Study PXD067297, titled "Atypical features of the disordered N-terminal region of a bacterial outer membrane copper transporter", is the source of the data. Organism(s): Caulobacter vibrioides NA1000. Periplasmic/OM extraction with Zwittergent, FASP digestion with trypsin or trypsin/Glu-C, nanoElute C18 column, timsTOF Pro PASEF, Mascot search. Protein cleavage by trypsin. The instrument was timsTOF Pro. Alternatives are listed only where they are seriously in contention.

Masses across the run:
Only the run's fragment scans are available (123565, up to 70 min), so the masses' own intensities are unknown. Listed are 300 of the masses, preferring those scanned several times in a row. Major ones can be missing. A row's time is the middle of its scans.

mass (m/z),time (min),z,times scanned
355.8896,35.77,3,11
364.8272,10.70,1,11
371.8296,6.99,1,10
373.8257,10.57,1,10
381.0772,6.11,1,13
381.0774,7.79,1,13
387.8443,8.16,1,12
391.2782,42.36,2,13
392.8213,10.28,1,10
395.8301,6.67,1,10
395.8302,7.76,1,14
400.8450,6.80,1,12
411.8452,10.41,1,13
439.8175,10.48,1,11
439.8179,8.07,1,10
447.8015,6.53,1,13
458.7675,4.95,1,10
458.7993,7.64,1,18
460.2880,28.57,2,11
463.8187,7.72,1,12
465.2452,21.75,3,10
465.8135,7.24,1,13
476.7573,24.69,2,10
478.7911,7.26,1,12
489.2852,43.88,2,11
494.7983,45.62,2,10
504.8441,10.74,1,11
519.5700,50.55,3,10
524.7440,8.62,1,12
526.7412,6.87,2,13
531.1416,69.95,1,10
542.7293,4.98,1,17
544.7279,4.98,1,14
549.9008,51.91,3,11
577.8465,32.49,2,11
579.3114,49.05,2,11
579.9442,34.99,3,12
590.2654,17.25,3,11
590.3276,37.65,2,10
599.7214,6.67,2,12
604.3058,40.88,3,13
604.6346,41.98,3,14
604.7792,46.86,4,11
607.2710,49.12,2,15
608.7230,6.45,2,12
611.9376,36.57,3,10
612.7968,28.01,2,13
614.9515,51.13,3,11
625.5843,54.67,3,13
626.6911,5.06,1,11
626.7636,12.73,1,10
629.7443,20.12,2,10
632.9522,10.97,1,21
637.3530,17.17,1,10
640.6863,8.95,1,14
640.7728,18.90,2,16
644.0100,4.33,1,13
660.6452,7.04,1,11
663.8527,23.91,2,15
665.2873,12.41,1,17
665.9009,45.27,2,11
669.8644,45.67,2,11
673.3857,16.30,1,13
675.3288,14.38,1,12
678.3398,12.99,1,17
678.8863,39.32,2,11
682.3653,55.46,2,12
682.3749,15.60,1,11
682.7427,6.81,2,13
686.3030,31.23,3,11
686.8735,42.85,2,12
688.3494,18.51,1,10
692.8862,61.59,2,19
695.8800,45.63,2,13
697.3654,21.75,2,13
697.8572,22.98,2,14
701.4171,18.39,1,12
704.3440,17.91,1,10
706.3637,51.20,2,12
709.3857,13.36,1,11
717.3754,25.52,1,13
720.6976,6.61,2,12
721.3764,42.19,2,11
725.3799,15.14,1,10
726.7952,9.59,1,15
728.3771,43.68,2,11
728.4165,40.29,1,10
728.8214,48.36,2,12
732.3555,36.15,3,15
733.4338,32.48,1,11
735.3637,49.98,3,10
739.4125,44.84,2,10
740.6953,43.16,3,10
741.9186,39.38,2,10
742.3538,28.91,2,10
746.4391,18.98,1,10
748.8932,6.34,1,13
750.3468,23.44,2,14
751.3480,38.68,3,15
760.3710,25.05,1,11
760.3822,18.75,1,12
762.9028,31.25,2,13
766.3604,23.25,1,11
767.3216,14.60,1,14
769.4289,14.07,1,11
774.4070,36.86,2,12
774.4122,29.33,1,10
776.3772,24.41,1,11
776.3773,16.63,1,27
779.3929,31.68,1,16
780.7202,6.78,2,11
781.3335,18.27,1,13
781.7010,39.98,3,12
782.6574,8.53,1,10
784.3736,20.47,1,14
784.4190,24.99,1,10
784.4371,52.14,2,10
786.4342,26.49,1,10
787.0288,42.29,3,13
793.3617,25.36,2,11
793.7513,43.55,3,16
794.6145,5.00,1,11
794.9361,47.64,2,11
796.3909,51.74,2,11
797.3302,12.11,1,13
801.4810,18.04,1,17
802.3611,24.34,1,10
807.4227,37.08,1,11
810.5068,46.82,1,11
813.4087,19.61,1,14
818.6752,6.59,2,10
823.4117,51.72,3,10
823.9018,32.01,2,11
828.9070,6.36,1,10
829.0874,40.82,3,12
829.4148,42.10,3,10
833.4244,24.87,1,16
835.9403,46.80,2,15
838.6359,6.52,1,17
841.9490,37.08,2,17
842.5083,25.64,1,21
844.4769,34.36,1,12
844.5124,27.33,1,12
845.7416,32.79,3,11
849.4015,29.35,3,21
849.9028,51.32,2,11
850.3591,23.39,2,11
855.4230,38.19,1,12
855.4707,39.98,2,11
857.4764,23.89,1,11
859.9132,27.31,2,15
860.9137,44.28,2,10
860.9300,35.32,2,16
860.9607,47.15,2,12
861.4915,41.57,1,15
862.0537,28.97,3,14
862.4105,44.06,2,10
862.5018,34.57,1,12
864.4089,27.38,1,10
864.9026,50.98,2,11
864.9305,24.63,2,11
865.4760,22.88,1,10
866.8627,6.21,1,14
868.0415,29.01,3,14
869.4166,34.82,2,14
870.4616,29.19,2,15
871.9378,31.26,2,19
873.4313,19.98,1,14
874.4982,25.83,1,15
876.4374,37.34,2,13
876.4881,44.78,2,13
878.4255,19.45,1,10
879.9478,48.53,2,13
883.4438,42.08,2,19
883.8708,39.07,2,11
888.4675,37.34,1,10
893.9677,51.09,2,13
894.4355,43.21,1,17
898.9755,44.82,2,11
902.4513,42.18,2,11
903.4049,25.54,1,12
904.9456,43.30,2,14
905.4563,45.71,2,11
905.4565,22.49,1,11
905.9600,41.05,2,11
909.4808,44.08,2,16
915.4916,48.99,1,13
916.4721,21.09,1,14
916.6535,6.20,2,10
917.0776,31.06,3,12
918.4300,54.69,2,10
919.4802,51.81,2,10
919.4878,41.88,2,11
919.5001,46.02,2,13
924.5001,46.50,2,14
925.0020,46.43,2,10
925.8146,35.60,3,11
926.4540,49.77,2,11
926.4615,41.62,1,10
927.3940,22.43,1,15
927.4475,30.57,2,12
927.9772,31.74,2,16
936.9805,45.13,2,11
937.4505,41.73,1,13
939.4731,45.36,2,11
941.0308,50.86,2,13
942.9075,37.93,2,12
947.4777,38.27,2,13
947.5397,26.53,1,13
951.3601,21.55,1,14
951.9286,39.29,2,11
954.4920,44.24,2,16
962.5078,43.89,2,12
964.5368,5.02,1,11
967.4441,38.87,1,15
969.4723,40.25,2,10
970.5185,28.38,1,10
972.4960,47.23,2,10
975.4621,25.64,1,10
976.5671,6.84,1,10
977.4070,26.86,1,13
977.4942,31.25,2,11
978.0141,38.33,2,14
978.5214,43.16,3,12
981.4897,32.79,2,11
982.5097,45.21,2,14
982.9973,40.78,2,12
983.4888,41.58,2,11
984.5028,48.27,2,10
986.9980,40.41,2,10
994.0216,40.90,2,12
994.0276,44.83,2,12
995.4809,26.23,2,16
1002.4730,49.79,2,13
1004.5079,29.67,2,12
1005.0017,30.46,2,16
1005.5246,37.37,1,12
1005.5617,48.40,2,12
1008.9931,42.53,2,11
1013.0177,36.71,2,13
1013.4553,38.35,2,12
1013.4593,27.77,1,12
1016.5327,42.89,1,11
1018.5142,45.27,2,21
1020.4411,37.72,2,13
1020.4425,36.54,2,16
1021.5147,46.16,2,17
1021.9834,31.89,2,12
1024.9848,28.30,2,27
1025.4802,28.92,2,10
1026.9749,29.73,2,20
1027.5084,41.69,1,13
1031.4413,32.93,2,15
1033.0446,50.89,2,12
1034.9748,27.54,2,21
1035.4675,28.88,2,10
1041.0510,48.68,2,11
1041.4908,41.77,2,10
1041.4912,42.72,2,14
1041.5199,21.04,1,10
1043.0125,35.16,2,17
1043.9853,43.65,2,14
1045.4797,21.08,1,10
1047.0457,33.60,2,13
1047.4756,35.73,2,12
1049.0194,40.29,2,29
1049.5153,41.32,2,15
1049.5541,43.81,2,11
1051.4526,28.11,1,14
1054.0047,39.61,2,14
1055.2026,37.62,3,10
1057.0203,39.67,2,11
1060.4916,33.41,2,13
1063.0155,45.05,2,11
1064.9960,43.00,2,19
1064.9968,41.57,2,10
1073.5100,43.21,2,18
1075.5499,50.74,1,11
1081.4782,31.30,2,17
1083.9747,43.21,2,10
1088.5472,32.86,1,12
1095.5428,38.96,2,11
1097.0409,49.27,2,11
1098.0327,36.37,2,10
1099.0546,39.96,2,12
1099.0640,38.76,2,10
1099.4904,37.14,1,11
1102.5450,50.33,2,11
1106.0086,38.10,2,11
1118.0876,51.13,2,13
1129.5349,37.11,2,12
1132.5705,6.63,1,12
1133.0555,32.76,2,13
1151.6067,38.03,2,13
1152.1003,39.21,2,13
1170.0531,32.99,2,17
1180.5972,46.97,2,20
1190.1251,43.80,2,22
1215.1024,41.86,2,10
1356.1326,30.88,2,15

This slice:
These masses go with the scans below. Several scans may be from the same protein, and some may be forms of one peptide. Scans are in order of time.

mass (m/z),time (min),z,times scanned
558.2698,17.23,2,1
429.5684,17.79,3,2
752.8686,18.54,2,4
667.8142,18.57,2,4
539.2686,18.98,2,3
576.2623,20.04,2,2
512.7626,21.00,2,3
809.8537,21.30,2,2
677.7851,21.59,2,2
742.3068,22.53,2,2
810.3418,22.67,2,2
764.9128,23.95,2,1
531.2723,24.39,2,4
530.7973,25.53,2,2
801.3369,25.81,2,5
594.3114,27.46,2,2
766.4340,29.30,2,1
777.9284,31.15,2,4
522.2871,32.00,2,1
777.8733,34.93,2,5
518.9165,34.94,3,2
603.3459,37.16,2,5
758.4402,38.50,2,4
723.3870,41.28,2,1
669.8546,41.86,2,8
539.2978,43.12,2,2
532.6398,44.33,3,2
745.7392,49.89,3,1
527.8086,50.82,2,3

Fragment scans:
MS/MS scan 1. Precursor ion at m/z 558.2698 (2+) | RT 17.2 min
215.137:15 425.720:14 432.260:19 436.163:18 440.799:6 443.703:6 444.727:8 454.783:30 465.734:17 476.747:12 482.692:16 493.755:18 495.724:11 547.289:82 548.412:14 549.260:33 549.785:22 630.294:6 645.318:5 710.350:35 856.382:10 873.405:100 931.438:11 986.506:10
Top hit: ELYYDKER
Confidence in the match: high, 99%
Fragment matches:
m/z 432.260: y(3) +KER
m/z 547.289: y(4) +D
m/z 710.350: y(5) +Y
m/z 873.405: y(6) +Y
m/z 986.506: y(7) +L
m/z 493.755: y(7)^2
m/z 856.382: y(6)-17
m/z 215.137: a(2)

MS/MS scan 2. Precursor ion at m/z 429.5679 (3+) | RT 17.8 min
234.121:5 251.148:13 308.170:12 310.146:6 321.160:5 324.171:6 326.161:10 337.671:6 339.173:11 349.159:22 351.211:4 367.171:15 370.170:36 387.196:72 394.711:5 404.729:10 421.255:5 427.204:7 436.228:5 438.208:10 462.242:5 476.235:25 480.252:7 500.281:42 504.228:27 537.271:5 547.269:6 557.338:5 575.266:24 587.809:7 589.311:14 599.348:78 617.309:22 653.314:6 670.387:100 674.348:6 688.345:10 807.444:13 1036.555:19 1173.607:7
Top hit: LHGATHAVIPDR
Confidence in the match: high, 99%
Fragment matches:
m/z 387.196: y(3) +PDR
m/z 500.281: y(4) +I
m/z 599.348: y(5) +V
m/z 670.387: y(6) +A
m/z 807.444: y(7) +H
m/z 1036.555: y(10) +GAT
m/z 1173.607: y(11) +H
m/z 251.148: b(2) +LH
m/z 308.170: b(3) +G
m/z 480.252: b(5) +AT
m/z 617.309: b(6) +H
m/z 688.345: b(7) +A
m/z 370.170: y(3)-17
m/z 462.242: b(5)-18
m/z 367.171: HGAT internal
m/z 421.255: HAVI internal

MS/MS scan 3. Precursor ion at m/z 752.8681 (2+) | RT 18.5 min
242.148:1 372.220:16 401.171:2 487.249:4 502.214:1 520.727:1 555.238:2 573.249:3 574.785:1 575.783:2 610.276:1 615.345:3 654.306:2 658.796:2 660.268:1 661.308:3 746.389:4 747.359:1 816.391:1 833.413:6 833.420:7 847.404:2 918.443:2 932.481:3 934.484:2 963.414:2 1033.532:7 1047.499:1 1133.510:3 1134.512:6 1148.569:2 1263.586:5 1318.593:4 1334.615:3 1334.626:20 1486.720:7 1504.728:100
Top hit: AVADDTVSMKDPQK
Confidence in the match: high, 99%
Fragment matches:
m/z 372.220: y(3) +PQK
m/z 487.249: y(4) +D
m/z 615.345: y(5) +K
m/z 746.389: y(6) +M
m/z 833.420: y(7) +S
m/z 932.481: y(8) +V
m/z 1033.532: y(9) +T
m/z 1148.569: y(10) +D
m/z 574.785: y(10)^2
m/z 1263.586: y(11) +D
m/z 1334.626: y(12) +A
m/z 242.148: b(3) +AVA
m/z 573.249: b(6) +DDT
m/z 1133.510: b(11)
m/z 816.391: y(7)-17
m/z 555.238: b(6)-18
m/z 654.306: b(7)-18
m/z 1504.728: precursor

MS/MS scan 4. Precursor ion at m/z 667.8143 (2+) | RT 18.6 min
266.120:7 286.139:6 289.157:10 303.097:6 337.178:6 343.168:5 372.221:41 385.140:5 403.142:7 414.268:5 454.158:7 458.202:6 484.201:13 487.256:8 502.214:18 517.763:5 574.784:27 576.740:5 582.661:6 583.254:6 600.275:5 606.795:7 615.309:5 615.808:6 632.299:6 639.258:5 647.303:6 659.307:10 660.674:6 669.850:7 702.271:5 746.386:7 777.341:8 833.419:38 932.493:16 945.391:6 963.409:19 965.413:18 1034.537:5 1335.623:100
Relative to scan 3, this peptide measures about 170.11 Da lighter. Recurring here: scan 3's y(3), y(4), y(6), y(7), y(8) and y(10)^2. Shifted by that mass: scan 3's b(6) to 403.142 (b(4) here), b(11) to 963.409 (b(9) here).
Top hit: ADDTVSMKDPQK
Confidence in the match: high, 99%
Fragment matches:
m/z 372.221: y(3) +PQK
m/z 487.256: y(4) +D
m/z 746.386: y(6) +MK
m/z 833.419: y(7) +S
m/z 932.493: y(8) +V
m/z 574.784: y(10)^2 +DT
m/z 632.299: y(11)^2 +D
m/z 403.142: b(4)
m/z 502.214: b(5) +V
m/z 963.409: b(9)
m/z 484.201: b(5)-18
m/z 702.271: b(7)-18
m/z 945.391: b(9)-18
m/z 659.307: precursor-17^2

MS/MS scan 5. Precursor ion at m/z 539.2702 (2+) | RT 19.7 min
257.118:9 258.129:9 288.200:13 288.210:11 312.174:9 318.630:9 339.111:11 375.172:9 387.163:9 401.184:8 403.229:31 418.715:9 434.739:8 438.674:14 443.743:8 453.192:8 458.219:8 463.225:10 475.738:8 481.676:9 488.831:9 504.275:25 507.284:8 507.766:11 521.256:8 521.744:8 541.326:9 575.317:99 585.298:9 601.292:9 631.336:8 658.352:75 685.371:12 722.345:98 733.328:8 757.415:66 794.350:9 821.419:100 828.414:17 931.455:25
Top hit: GAQVM[+15.9949]ATDLR
Confidence in the match: high, 99%
Fragment matches:
m/z 288.200: y(2) +LR
m/z 403.229: y(3) +D
m/z 504.275: y(4) +T
m/z 575.317: y(5) +A
m/z 722.345: y(6) +M[+15.9949]
m/z 821.419: y(7) +V
m/z 658.352: y(6)-64
m/z 757.415: y(7)-64
m/z 931.455: y(8)-18

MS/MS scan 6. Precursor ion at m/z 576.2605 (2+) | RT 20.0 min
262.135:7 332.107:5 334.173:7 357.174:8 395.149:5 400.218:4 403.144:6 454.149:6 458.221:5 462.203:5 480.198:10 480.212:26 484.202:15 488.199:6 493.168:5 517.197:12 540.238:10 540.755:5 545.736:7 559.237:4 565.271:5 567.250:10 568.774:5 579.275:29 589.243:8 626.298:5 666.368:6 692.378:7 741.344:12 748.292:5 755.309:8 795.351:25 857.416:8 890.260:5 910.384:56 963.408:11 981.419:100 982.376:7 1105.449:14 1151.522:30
Relative to scan 3, this peptide measures about 353.22 Da lighter. Moved by the same mass: that scan's y(5) to 262.135 (y(2) here), y(7) to 480.212 (y(4) here), y(8) to 579.275 (y(5) here), y(10) to 795.351 (y(7) here), y(11) to 910.384 (y(8) here).
Top hit: AVADDTVSMKD
Confidence in the match: high, 99%
Fragment matches:
m/z 262.135: y(2) +KD
m/z 480.212: y(4) +SM
m/z 579.275: y(5) +V
m/z 795.351: y(7) +DT
m/z 910.384: y(8) +D
m/z 981.419: y(9) +A
m/z 540.755: y(10)^2 +V
m/z 357.174: b(4)
m/z 462.203: y(4)-18
m/z 963.408: y(9)-18
m/z 741.344: b(8)-18
m/z 567.250: precursor-18^2
m/z 1151.522: precursor
m/z 332.107: DDT internal
m/z 403.144: ADDT internal

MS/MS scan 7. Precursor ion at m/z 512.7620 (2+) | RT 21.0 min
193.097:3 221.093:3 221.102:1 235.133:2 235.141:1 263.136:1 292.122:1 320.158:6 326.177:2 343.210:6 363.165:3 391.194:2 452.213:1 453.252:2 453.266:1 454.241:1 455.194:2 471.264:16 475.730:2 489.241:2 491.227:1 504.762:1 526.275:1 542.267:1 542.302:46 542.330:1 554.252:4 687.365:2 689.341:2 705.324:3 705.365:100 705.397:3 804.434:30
Top hit: GYVYAQAPR
Confidence in the match: high, 99%
Fragment matches:
m/z 343.210: y(3) +APR
m/z 471.264: y(4) +Q
m/z 542.302: y(5) +A
m/z 705.365: y(6) +Y
m/z 804.434: y(7) +V
m/z 221.093: b(2) +GY
m/z 320.158: b(3) +V
m/z 554.252: b(5) +YA
m/z 326.177: y(3)-17
m/z 453.252: y(4)-18
m/z 454.241: y(4)-17
m/z 193.097: a(2)
m/z 235.141: YV-28 internal
m/z 263.136: YV internal
m/z 363.165: YAQ internal

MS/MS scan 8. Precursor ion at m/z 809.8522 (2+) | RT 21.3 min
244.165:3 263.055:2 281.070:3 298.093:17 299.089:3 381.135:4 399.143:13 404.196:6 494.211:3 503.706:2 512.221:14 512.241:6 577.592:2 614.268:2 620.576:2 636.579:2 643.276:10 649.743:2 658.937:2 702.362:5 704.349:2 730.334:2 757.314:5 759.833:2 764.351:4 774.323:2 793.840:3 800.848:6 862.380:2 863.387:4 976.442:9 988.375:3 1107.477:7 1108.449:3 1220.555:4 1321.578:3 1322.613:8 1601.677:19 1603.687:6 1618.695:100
Top hit: C[+57.0215]HTIMNC[+57.0215]AQVC[+57.0215]PK
Confidence in the match: high, 99%
Fragment matches:
m/z 244.165: y(2) +PK
m/z 404.196: y(3) +C[+57.0215]
m/z 702.362: y(6) +AQV
m/z 862.380: y(7) +C[+57.0215]
m/z 976.442: y(8) +N
m/z 1107.477: y(9) +M
m/z 1220.555: y(10) +I
m/z 298.093: b(2) +C[+57.0215]H
m/z 399.143: b(3) +T
m/z 512.221: b(4) +I
m/z 643.276: b(5) +M
m/z 757.314: b(6) +N
m/z 988.375: b(8) +C[+57.0215]A
m/z 381.135: b(3)-18
m/z 494.211: b(4)-18
m/z 800.848: precursor-18^2
m/z 1618.695: precursor

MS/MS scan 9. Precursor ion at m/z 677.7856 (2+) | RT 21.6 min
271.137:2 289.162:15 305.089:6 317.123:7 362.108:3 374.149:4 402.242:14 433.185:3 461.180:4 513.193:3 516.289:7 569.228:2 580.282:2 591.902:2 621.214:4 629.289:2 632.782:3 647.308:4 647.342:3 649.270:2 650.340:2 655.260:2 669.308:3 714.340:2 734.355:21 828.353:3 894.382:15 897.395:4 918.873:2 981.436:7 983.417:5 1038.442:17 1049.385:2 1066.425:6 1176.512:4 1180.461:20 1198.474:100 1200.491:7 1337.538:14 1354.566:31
Top hit: GVC[+57.0215]GSC[+57.0215]SMNIGGR
Confidence in the match: high, 99%
Fragment matches:
m/z 289.162: y(3) +GGR
m/z 402.242: y(4) +I
m/z 516.289: y(5) +N
m/z 647.342: y(6) +M
m/z 734.355: y(7) +S
m/z 894.382: y(8) +C[+57.0215]
m/z 981.436: y(9) +S
m/z 1038.442: y(10) +G
m/z 1198.474: y(11) +C[+57.0215]
m/z 649.270: y(12)^2 +V
m/z 317.123: b(3) +GVC[+57.0215]
m/z 374.149: b(4) +G
m/z 461.180: b(5) +S
m/z 621.214: b(6) +C[+57.0215]
m/z 1066.425: b(10)
m/z 1180.461: b(12) +GG
m/z 1049.385: b(10)-17
m/z 433.185: a(5)
m/z 1354.566: precursor
m/z 305.089: C[+57.0215]GS internal

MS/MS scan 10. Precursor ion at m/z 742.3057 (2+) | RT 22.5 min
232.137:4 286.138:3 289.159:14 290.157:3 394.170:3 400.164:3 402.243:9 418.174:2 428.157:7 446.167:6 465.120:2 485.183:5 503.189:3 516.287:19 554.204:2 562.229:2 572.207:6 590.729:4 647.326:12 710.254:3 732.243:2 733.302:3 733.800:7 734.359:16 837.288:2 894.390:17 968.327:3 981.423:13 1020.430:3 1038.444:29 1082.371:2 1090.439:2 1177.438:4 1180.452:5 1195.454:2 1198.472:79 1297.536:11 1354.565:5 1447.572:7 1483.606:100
Compared with scan 9, this peptide measures about 129.04 Da heavier. The peaks in common include that scan's y(3), y(4), y(5), y(7), y(8), y(9), y(10) and y(11). Shifted by that mass: that scan's b(3) to 446.167 (b(4) here), b(4) to 503.189 (b(5) here), b(10) to 1195.454 (b(11) here).
Top hit: EGVC[+57.0215]GSC[+57.0215]SMNIGGR
Confidence in the match: high, 99%
Fragment matches:
m/z 232.137: y(2) +GR
m/z 289.159: y(3) +G
m/z 402.243: y(4) +I
m/z 516.287: y(5) +N
m/z 647.326: y(6) +M
m/z 734.359: y(7) +S
m/z 894.390: y(8) +C[+57.0215]
m/z 981.423: y(9) +S
m/z 1038.444: y(10) +G
m/z 1198.472: y(11) +C[+57.0215]
m/z 1297.536: y(12) +V
m/z 1354.565: y(13) +G
m/z 286.138: b(3) +EGV
m/z 446.167: b(4) +C[+57.0215]
m/z 503.189: b(5) +G
m/z 837.288: b(8) +SC[+57.0215]S
m/z 968.327: b(9) +M
m/z 1082.371: b(10) +N
m/z 1195.454: b(11) +I
m/z 1020.430: y(10)-18
m/z 1180.452: y(11)-18
m/z 590.729: y(11)-18^2
m/z 428.157: b(4)-18
m/z 485.183: b(5)-18
m/z 572.207: b(6)-18
m/z 732.243: b(7)-18
m/z 1177.438: b(11)-18
m/z 418.174: a(4)
m/z 733.302: precursor-18^2
m/z 733.800: precursor-17^2
m/z 1483.606: precursor
m/z 465.120: C[+57.0215]GSC[+57.0215] internal

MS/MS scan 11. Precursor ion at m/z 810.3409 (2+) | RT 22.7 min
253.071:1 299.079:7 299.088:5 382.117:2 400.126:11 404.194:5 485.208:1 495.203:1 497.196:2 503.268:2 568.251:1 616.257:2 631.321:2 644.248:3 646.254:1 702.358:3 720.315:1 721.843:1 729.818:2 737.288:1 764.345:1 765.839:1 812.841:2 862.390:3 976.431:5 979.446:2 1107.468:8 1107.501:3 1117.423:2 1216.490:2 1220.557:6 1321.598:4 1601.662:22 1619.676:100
Top hit: none found

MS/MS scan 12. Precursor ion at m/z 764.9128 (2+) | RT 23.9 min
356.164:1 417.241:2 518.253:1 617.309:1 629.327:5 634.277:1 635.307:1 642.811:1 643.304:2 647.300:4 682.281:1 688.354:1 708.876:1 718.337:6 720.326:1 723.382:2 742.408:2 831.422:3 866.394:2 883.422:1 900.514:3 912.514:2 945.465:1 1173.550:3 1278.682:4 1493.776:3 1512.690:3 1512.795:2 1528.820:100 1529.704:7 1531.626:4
Compared with scan 2, the neutral mass is about 242.13 Da heavier. Recurring here: scan 2's b(6) and b(7). Shifted by that mass: that scan's y(3) to 629.327 (y(5) here), y(4) to 742.408 (y(6) here), y(6) to 912.514 (y(8) here), y(10) to 1278.682 (y(12) here).
Top hit: LHGATHAVIPDRIE
Confidence in the match: fairly high, 90%
Fragment matches:
m/z 417.241: y(3) +RIE
m/z 629.327: y(5) +PD
m/z 742.408: y(6) +I
m/z 912.514: y(8) +AV
m/z 1278.682: y(12)
m/z 617.309: b(6)
m/z 688.354: b(7) +A
m/z 900.514: b(9) +VI
m/z 1528.820: precursor

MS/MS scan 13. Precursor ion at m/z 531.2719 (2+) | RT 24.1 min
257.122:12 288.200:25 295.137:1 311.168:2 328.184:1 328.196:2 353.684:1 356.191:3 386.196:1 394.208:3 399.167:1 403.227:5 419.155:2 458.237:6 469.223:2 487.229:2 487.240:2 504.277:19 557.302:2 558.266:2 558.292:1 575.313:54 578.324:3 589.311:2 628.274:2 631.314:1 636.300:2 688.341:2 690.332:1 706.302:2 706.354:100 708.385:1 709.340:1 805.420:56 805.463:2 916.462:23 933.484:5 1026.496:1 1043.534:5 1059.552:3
Compared with scan 5, this peptide measures about 16.00 Da lighter. The peaks in common include scan 5's y(2), y(3), y(4) and y(5). Shifted by that mass: scan 5's y(6) to 706.354, y(7) to 805.420.
Top hit: GAQVMATDLR
Confidence in the match: high, 99%
Fragment matches:
m/z 288.200: y(2) +LR
m/z 403.227: y(3) +D
m/z 504.277: y(4) +T
m/z 575.313: y(5) +A
m/z 706.354: y(6) +M
m/z 353.684: y(6)^2
m/z 805.420: y(7) +V
m/z 933.484: y(8) +Q
m/z 257.122: b(3) +GAQ
m/z 356.191: b(4) +V
m/z 487.229: b(5) +M
m/z 558.266: b(6) +A
m/z 386.196: y(3)-17
m/z 487.240: y(4)-17
m/z 557.302: y(5)-18
m/z 558.292: y(5)-17
m/z 688.341: y(6)-18
m/z 394.208: y(7)-18^2
m/z 916.462: y(8)-17
m/z 458.237: y(8)-18^2
m/z 469.223: b(5)-18
m/z 328.196: a(4)
m/z 419.155: MATD internal

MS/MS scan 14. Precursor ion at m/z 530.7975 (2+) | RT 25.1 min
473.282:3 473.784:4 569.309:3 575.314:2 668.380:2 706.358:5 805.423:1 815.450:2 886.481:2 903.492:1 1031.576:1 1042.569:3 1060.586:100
Top hit: DLFVRPSAR
Confidence in the match: fairly high, 85%
Fragment matches:
m/z 473.282: y(8)^2
m/z 815.450: b(7)
m/z 886.481: b(8) +A
m/z 569.309: y(5)-17
m/z 668.380: y(6)-17
m/z 1060.586: precursor

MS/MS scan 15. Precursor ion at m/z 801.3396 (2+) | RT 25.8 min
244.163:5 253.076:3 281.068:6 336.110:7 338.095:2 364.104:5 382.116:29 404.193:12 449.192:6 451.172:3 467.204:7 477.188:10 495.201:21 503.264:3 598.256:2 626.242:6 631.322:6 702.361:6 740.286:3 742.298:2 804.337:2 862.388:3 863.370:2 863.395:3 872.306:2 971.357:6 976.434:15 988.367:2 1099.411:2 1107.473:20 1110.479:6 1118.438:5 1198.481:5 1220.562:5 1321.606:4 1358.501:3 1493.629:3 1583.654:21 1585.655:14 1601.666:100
Compared with scan 8, this peptide measures about 17.03 Da lighter. Shared peaks include that scan's y(2), y(3), y(6), y(7), y(8), y(9) and y(10). Moved by the same mass: that scan's b(2) to 281.068, b(3) to 382.116, b(4) to 495.201, b(5) to 626.242, b(6) to 740.286.
Top hit: C[+39.9949]HTIMNC[+57.0215]AQVC[+57.0215]PK
Confidence in the match: medium, 75%
Fragment matches:
m/z 244.163: y(2) +PK
m/z 404.193: y(3) +C[+57.0215]
m/z 503.264: y(4) +V
m/z 631.322: y(5) +Q
m/z 702.361: y(6) +A
m/z 862.388: y(7) +C[+57.0215]
m/z 976.434: y(8) +N
m/z 1107.473: y(9) +M
m/z 1220.562: y(10) +I
m/z 1321.606: y(11) +T
m/z 281.068: b(2) +C[+39.9949]H
m/z 382.116: b(3) +T
m/z 495.201: b(4) +I
m/z 626.242: b(5) +M
m/z 740.286: b(6) +N
m/z 971.357: b(8) +C[+57.0215]A
m/z 1099.411: b(9) +Q
m/z 1198.481: b(10) +V
m/z 1358.501: b(11) +C[+57.0215]
m/z 364.104: b(3)-18
m/z 477.188: b(4)-18
m/z 253.076: a(2)
m/z 467.204: a(4)
m/z 1601.666: precursor
m/z 863.395: y(7) iso1

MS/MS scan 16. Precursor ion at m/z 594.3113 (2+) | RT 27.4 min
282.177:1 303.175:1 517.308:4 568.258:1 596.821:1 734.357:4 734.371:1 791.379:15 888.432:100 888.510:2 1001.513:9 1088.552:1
Top hit: VSLPGGC[+57.0215]TIGAR
Confidence in the match: high, 99%
Fragment matches:
m/z 303.175: y(3) +GAR
m/z 517.308: y(5) +TI
m/z 734.357: y(7) +GC[+57.0215]
m/z 791.379: y(8) +G
m/z 888.432: y(9) +P
m/z 1001.513: y(10) +L
m/z 1088.552: y(11) +S
m/z 282.177: b(3)-18

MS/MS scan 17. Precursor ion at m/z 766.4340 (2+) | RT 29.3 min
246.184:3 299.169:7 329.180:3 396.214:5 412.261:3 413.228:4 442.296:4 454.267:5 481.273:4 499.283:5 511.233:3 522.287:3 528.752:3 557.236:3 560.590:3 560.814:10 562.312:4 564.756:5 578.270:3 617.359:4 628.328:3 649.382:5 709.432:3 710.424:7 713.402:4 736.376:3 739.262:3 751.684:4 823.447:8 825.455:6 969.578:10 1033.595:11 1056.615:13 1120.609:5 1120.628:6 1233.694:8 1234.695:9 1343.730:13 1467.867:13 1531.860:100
Top hit: AVQISPLPHM[+15.9949]PVVK
Confidence in the match: fairly high, 90%
Fragment matches:
m/z 246.184: y(2) +VK
m/z 442.296: y(4) +PV
m/z 823.447: y(7) +PHM[+15.9949]
m/z 1033.595: y(9) +PL
m/z 1120.609: y(10) +S
m/z 560.814: y(10)^2
m/z 1233.694: y(11) +I
m/z 617.359: y(11)^2
m/z 299.169: b(3) +AVQ
m/z 412.261: b(4) +I
m/z 499.283: b(5) +S
m/z 709.432: b(7) +PL
m/z 1056.615: y(10)-64
m/z 1343.730: y(12)-18
m/z 481.273: b(5)-18
m/z 1531.860: precursor
m/z 329.180: QIS internal
m/z 1234.695: y(11) iso1

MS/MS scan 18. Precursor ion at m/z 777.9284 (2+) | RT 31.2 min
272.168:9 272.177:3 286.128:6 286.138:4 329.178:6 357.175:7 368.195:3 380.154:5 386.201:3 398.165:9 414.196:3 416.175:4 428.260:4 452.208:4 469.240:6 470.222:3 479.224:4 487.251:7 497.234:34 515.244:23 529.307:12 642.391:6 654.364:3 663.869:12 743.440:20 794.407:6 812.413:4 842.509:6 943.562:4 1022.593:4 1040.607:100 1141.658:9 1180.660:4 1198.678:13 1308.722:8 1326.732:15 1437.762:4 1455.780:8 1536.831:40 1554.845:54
Top hit: VEGAGTPTVTITGVPR
Confidence in the match: high, 99%
Fragment matches:
m/z 272.168: y(2) +PR
m/z 428.260: y(4) +GV
m/z 529.307: y(5) +T
m/z 642.391: y(6) +I
m/z 743.440: y(7) +T
m/z 842.509: y(8) +V
m/z 943.562: y(9) +T
m/z 1040.607: y(10) +P
m/z 1141.658: y(11) +T
m/z 1198.678: y(12) +G
m/z 1326.732: y(14) +GA
m/z 663.869: y(14)^2
m/z 1455.780: y(15) +E
m/z 286.138: b(3) +VEG
m/z 357.175: b(4) +A
m/z 414.196: b(5) +G
m/z 515.244: b(6) +T
m/z 812.413: b(9) +PTV
m/z 1022.593: y(10)-18
m/z 1180.660: y(12)-18
m/z 1308.722: y(14)-18
m/z 1437.762: y(15)-18
m/z 497.234: b(6)-18
m/z 794.407: b(9)-18
m/z 329.178: a(4)
m/z 386.201: a(5)
m/z 487.251: a(6)
m/z 1554.845: precursor

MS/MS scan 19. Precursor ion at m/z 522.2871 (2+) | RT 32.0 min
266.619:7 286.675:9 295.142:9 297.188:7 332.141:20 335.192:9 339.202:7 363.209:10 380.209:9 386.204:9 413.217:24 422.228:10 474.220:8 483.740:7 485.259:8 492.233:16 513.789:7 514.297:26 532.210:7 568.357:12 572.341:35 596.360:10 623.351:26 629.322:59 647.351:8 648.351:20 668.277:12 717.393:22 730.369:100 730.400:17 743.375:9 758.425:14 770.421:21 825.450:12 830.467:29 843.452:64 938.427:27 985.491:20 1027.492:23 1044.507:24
Top hit: SLLTDEPLR
Confidence in the match: high, 99%
Fragment matches:
m/z 514.297: y(4)
m/z 629.322: y(5) +D
m/z 730.369: y(6) +T
m/z 843.452: y(7) +L
m/z 422.228: y(7)^2
m/z 825.450: y(7)-18

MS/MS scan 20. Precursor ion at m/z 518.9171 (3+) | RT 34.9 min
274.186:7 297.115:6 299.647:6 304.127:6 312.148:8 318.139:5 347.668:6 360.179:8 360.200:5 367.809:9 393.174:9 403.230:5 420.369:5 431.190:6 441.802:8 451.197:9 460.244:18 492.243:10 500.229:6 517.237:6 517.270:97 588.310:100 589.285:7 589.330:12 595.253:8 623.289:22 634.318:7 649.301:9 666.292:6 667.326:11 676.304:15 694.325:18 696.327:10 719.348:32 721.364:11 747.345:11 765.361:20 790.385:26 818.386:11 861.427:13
Top hit: MGTYAVAAAMAGGEVR
Confidence in the match: high, 99%
Fragment matches:
m/z 274.186: y(2) +VR
m/z 403.230: y(3) +E
m/z 460.244: y(4) +G
m/z 517.270: y(5) +G
m/z 588.310: y(6) +A
m/z 719.348: y(7) +M
m/z 360.179: y(7)^2
m/z 790.385: y(8) +A
m/z 861.427: y(9) +A
m/z 623.289: b(6)
m/z 694.325: b(7) +A
m/z 765.361: b(8) +A
m/z 676.304: b(7)-18
m/z 747.345: b(8)-18
m/z 818.386: b(9)-18
m/z 393.174: GTYA internal

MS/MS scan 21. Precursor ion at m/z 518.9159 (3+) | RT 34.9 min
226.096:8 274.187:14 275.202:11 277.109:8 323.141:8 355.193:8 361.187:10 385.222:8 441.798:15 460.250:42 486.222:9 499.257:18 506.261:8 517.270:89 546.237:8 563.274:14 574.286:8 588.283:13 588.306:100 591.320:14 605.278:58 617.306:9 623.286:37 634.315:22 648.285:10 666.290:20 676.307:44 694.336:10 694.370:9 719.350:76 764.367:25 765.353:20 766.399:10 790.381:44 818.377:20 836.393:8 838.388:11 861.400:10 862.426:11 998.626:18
Same precursor as scan 20 and at about the same time. Recurring here: that scan's b(6), b(8), y(2), y(4), y(5), y(6), y(7) and y(8).
Top hit: MGTYAVAAAMAGGEVR
Confidence in the match: high, 99%
Fragment matches:
m/z 274.187: y(2) +VR
m/z 460.250: y(4) +GE
m/z 517.270: y(5) +G
m/z 588.306: y(6) +A
m/z 719.350: y(7) +M
m/z 790.381: y(8) +A
m/z 623.286: b(6)
m/z 765.353: b(8) +AA
m/z 836.393: b(9) +A
m/z 385.222: y(3)-18
m/z 499.257: y(5)-18
m/z 605.278: b(6)-18
m/z 676.307: b(7)-18
m/z 818.377: b(9)-18

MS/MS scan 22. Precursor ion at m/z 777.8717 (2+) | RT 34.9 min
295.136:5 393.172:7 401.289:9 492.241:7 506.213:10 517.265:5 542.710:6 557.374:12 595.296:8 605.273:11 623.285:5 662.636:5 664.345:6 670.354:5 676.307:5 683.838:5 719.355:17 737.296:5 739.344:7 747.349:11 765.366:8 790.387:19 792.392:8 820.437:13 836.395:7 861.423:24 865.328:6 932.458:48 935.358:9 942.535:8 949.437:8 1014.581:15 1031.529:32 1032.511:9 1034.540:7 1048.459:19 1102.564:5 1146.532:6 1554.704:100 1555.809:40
The same neutral mass as scan 20, in a different charge state and at about the same time. The peaks in common include scan 20's b(6), b(8), y(5), y(7), y(8) and y(9).
Top hit: MGTYAVAAAMAGGEVR
Confidence in the match: high, 99%
Fragment matches:
m/z 517.265: y(5)
m/z 719.355: y(7) +MA
m/z 790.387: y(8) +A
m/z 861.423: y(9) +A
m/z 932.458: y(10) +A
m/z 1031.529: y(11) +V
m/z 1102.564: y(12) +A
m/z 683.838: y(14)^2 +TY
m/z 623.285: b(6)
m/z 765.366: b(8) +AA
m/z 836.395: b(9) +A
m/z 605.273: b(6)-18
m/z 676.307: b(7)-18
m/z 747.349: b(8)-18

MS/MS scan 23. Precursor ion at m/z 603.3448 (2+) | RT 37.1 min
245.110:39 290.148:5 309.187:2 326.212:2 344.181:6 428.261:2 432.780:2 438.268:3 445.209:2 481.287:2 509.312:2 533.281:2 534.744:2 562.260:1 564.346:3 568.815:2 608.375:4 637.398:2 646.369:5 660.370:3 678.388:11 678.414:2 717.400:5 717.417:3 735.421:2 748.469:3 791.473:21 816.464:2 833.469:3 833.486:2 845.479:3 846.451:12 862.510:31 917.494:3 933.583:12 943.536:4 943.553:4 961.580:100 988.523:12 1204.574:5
Top hit: KGPAPLNLAVPE
Confidence in the match: fairly high, 85%
Fragment matches:
m/z 245.110: y(2) +PE
m/z 344.181: y(3) +V
m/z 564.346: b(6)
m/z 678.388: b(7) +N
m/z 791.473: b(8) +L
m/z 862.510: b(9) +A
m/z 961.580: b(10) +V
m/z 481.287: b(10)^2
m/z 660.370: b(7)-18
m/z 845.479: b(9)-17
m/z 943.553: b(10)-18
m/z 933.583: a(10)
m/z 438.268: PLNL internal
m/z 608.375: PLNLAV internal

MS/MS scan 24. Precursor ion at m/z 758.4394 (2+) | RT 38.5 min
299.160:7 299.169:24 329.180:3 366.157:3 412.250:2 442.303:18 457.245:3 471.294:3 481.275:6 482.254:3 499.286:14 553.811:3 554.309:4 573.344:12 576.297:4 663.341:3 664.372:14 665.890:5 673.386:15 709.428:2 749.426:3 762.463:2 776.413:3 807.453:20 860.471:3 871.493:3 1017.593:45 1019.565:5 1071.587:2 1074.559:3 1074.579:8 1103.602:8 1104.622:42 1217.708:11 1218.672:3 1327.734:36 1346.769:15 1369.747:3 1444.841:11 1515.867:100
Relative to scan 17, the neutral mass is about 15.99 Da lighter. Recurring here: scan 17's b(3), b(4), b(5), b(7) and y(4). Shifted by that mass: scan 17's y(7) to 807.453, y(9) to 1017.593, y(10) to 1104.622, y(11) to 1217.708.
Top hit: AVQISPLPHMPVVK
Confidence in the match: high, 99%
Fragment matches:
m/z 442.303: y(4)
m/z 573.344: y(5) +M
m/z 807.453: y(7) +PH
m/z 1017.593: y(9) +PL
m/z 1104.622: y(10) +S
m/z 1217.708: y(11) +I
m/z 673.386: y(12)^2 +Q
m/z 1444.841: y(13) +V
m/z 299.169: b(3) +AVQ
m/z 412.250: b(4) +I
m/z 499.286: b(5) +S
m/z 709.428: b(7) +PL
m/z 1074.579: b(10) +PHM
m/z 1369.747: b(13) +PVV
m/z 664.372: y(12)-18^2
m/z 481.275: b(5)-18
m/z 482.254: b(5)-17
m/z 471.294: a(5)
m/z 749.426: precursor-18^2
m/z 1515.867: precursor
m/z 329.180: QIS internal
m/z 366.157: PHM internal
m/z 576.297: PLPHM internal

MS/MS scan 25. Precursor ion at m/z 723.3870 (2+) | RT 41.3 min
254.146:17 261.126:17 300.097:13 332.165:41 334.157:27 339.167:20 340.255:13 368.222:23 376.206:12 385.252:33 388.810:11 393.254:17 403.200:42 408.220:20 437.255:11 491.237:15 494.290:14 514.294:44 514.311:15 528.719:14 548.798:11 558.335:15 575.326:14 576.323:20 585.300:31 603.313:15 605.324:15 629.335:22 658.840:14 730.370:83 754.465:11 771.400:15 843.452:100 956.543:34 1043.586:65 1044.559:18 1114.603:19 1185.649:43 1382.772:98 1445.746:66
Relative to scan 19, this peptide measures about 402.20 Da heavier. Recurring here: scan 19's y(4), y(5), y(6) and y(7).
Top hit: LM[+15.9949]AASLLTDEPLR
Confidence in the match: high, 99%
Fragment matches:
m/z 385.252: y(3) +PLR
m/z 514.294: y(4) +E
m/z 629.335: y(5) +D
m/z 730.370: y(6) +T
m/z 843.452: y(7) +L
m/z 956.543: y(8) +L
m/z 1043.586: y(9) +S
m/z 1114.603: y(10) +A
m/z 1185.649: y(11) +A
m/z 261.126: b(2) +LM[+15.9949]
m/z 332.165: b(3) +A
m/z 403.200: b(4) +A
m/z 603.313: b(6) +SL
m/z 368.222: y(3)-17
m/z 548.798: y(10)-18^2
m/z 585.300: b(6)-18

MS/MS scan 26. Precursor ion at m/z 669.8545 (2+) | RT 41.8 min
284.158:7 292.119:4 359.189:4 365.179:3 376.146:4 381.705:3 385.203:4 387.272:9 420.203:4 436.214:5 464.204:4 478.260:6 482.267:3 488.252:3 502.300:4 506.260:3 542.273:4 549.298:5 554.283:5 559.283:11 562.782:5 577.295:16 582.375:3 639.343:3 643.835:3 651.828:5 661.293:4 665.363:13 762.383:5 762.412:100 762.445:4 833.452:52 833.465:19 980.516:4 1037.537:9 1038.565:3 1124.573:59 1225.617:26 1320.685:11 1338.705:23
Top hit: ITSGFAPYDLVR
Confidence in the match: high, 99%
Fragment matches:
m/z 387.272: y(3) +LVR
m/z 502.300: y(4) +D
m/z 665.363: y(5) +Y
m/z 762.412: y(6) +P
m/z 381.705: y(6)^2
m/z 833.452: y(7) +A
m/z 980.516: y(8) +F
m/z 1037.537: y(9) +G
m/z 1124.573: y(10) +S
m/z 562.782: y(10)^2
m/z 1225.617: y(11) +T
m/z 359.189: b(4)
m/z 506.260: b(5) +F
m/z 577.295: b(6) +A
m/z 554.283: y(10)-17^2
m/z 284.158: b(3)-18
m/z 488.252: b(5)-18
m/z 559.283: b(6)-18
m/z 549.298: a(6)
m/z 1338.705: precursor

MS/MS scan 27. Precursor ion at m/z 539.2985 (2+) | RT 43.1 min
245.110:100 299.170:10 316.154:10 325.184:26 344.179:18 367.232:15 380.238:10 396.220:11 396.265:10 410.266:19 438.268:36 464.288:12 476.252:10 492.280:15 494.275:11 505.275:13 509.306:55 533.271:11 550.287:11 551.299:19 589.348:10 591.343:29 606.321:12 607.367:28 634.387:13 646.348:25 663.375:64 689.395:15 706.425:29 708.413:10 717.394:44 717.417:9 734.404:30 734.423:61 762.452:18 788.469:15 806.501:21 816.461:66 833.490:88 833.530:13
Compared with scan 23, the neutral mass is about 128.09 Da lighter. Shared peaks include scan 23's y(2) and y(3). Moved by the same mass: that scan's b(7) to 550.287 (b(6) here), b(8) to 663.375 (b(7) here), b(9) to 734.423 (b(8) here), b(10) to 833.490 (b(9) here).
Top hit: GPAPLNLAVPE
Confidence in the match: low, 55%
Fragment matches:
m/z 245.110: y(2) +PE
m/z 344.179: y(3) +V
m/z 550.287: b(6)
m/z 663.375: b(7) +L
m/z 734.423: b(8) +A
m/z 833.490: b(9) +V
m/z 533.271: b(6)-17
m/z 646.348: b(7)-17
m/z 717.394: b(8)-17
m/z 816.461: b(9)-17
m/z 299.170: NLA internal
m/z 325.184: PLN internal
m/z 396.220: APLN internal
m/z 438.268: PLNL internal
m/z 509.306: PLNLA internal

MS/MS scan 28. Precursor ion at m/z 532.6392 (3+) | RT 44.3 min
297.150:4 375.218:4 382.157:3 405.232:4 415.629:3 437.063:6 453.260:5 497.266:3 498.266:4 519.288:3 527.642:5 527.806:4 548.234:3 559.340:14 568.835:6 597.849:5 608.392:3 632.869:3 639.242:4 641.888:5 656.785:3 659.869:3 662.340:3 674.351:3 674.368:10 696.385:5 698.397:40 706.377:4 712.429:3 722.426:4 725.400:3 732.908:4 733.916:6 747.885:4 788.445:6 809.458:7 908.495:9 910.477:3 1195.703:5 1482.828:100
Top hit: LSNARPGLIDALLDK
Confidence in the match: high, 99%
Fragment matches:
m/z 375.218: y(3) +LDK
m/z 559.340: y(5) +AL
m/z 674.368: y(6) +D
m/z 527.806: y(10)^2
m/z 698.397: y(13)^2 +NAR
m/z 1482.828: y(14) +S
m/z 809.458: b(8)
m/z 405.232: b(8)^2
m/z 519.288: b(10)^2 +ID
m/z 725.400: b(14)^2
m/z 632.869: y(12)-17^2
m/z 732.908: y(14)-18^2
m/z 297.150: b(3)-18
m/z 453.260: b(9)-17^2

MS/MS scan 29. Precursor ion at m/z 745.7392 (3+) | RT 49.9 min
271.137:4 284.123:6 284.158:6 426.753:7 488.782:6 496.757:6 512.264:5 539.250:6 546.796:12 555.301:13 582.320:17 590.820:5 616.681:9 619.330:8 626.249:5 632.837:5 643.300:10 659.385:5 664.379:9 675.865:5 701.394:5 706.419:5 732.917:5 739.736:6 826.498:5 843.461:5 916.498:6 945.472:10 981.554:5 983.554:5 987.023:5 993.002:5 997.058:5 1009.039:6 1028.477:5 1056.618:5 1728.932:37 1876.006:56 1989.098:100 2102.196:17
Top hit: none found

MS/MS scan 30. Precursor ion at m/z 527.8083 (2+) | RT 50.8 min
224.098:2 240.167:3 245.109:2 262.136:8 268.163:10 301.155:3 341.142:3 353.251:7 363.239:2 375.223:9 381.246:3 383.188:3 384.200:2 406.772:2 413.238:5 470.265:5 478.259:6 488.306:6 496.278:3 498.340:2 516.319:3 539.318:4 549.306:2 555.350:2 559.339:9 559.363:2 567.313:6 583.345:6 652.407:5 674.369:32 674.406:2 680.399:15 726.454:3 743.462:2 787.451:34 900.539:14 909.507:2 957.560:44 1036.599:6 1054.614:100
Relative to scan 28, this peptide measures about 541.29 Da lighter. The peaks in common include scan 28's y(3), y(5) and y(6). Moved by the same mass: that scan's b(8) to 268.163 (b(3) here).
Top hit: PGLIDALLDK
Confidence in the match: high, 99%
Fragment matches:
m/z 262.136: y(2) +DK
m/z 375.223: y(3) +L
m/z 488.306: y(4) +L
m/z 559.339: y(5) +A
m/z 674.369: y(6) +D
m/z 787.451: y(7) +I
m/z 900.539: y(8) +L
m/z 957.560: y(9) +G
m/z 268.163: b(3) +PGL
m/z 381.246: b(4) +I
m/z 496.278: b(5) +D
m/z 567.313: b(6) +A
m/z 680.399: b(7) +L
m/z 245.109: y(2)-17
m/z 363.239: b(4)-18
m/z 478.259: b(5)-18
m/z 549.306: b(6)-18
m/z 240.167: a(3)
m/z 353.251: a(4)
m/z 539.318: a(6)
m/z 1054.614: precursor
m/z 413.238: LIDA internal

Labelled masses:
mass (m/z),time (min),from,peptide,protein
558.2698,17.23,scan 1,ELYYDKER,nuoI
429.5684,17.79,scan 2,LHGATHAVIPDR,murA
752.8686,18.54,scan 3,AVADDTVSMKDPQK,Ubiquinol-cytochrome c reductase iron-sulfur subunit (A0A0H3C5K1)
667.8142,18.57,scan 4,ADDTVSMKDPQK,Ubiquinol-cytochrome c reductase iron-sulfur subunit (A0A0H3C5K1)
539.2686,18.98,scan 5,GAQVM[+15.9949]ATDLR,murA
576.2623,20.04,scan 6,AVADDTVSMKD,Ubiquinol-cytochrome c reductase iron-sulfur subunit (A0A0H3C5K1)
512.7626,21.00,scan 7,GYVYAQAPR,murA
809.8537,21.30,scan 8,C[+57.0215]HTIMNC[+57.0215]AQVC[+57.0215]PK,Succinate dehydrogenase iron-sulfur subunit (A0A0H3CC40)
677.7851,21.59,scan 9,GVC[+57.0215]GSC[+57.0215]SMNIGGR,Succinate dehydrogenase iron-sulfur subunit (A0A0H3CC40)
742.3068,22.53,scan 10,EGVC[+57.0215]GSC[+57.0215]SMNIGGR,Succinate dehydrogenase iron-sulfur subunit (A0A0H3CC40)
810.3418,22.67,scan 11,unlabelled,-
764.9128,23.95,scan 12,LHGATHAVIPDRIE,murA
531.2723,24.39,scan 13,GAQVMATDLR,murA
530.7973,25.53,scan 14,DLFVRPSAR,Acetyltransferase (A0A0H3C5T4)
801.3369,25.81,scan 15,C[+39.9949]HTIMNC[+57.0215]AQVC[+57.0215]PK (uncertain),"Succinate dehydrogenase iron-sulfur subunit (A0A0H3CC40), if the peptide is right"
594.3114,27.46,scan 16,VSLPGGC[+57.0215]TIGAR,murA
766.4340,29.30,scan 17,AVQISPLPHM[+15.9949]PVVK,Succinate dehydrogenase iron-sulfur subunit (A0A0H3CC40)
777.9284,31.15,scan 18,VEGAGTPTVTITGVPR,murA
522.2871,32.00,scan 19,SLLTDEPLR,murA
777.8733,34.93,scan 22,MGTYAVAAAMAGGEVR,murA
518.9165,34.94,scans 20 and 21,MGTYAVAAAMAGGEVR,murA
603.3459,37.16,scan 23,KGPAPLNLAVPE,Ubiquinol-cytochrome c reductase iron-sulfur subunit (A0A0H3C5K1)
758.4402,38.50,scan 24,AVQISPLPHMPVVK,Succinate dehydrogenase iron-sulfur subunit (A0A0H3CC40)
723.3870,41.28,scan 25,LM[+15.9949]AASLLTDEPLR,murA
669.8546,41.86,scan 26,ITSGFAPYDLVR,murA
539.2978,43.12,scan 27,GPAPLNLAVPE (uncertain),"Ubiquinol-cytochrome c reductase iron-sulfur subunit (A0A0H3C5K1), if the peptide is right"
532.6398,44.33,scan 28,LSNARPGLIDALLDK,murA
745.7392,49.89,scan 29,unlabelled,-
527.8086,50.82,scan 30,PGLIDALLDK,murA

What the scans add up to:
- Scans 2, 5, 7, 12, 13, 16, 18, 19, 20, 21, 22, 25, 26, 28 and 30: 12 peptides of UDP-N-acetylglucosamine 1-carboxyvinyltransferase (murA, B8GZB1). These scans cover residues 28-40, 82-93, 114-125, 146-154, 210-270 and 367-376 of its 429 residues.
- Scans 3, 4, 6 and 23: 4 peptides of Ubiquinol-cytochrome c reductase iron-sulfur subunit (CCNA_00505, A0A0H3C5K1). These scans cover residues 94-107 and 160-171 of its 183 residues. Scan 27 may belong here too.
- Scans 8, 9, 10, 17 and 24: 4 peptides of Succinate dehydrogenase iron-sulfur subunit (CCNA_03641, A0A0H3CC40). These scans cover residues 82-95, 111-124 and 228-240 of its 260 residues. Scan 15 may belong here too.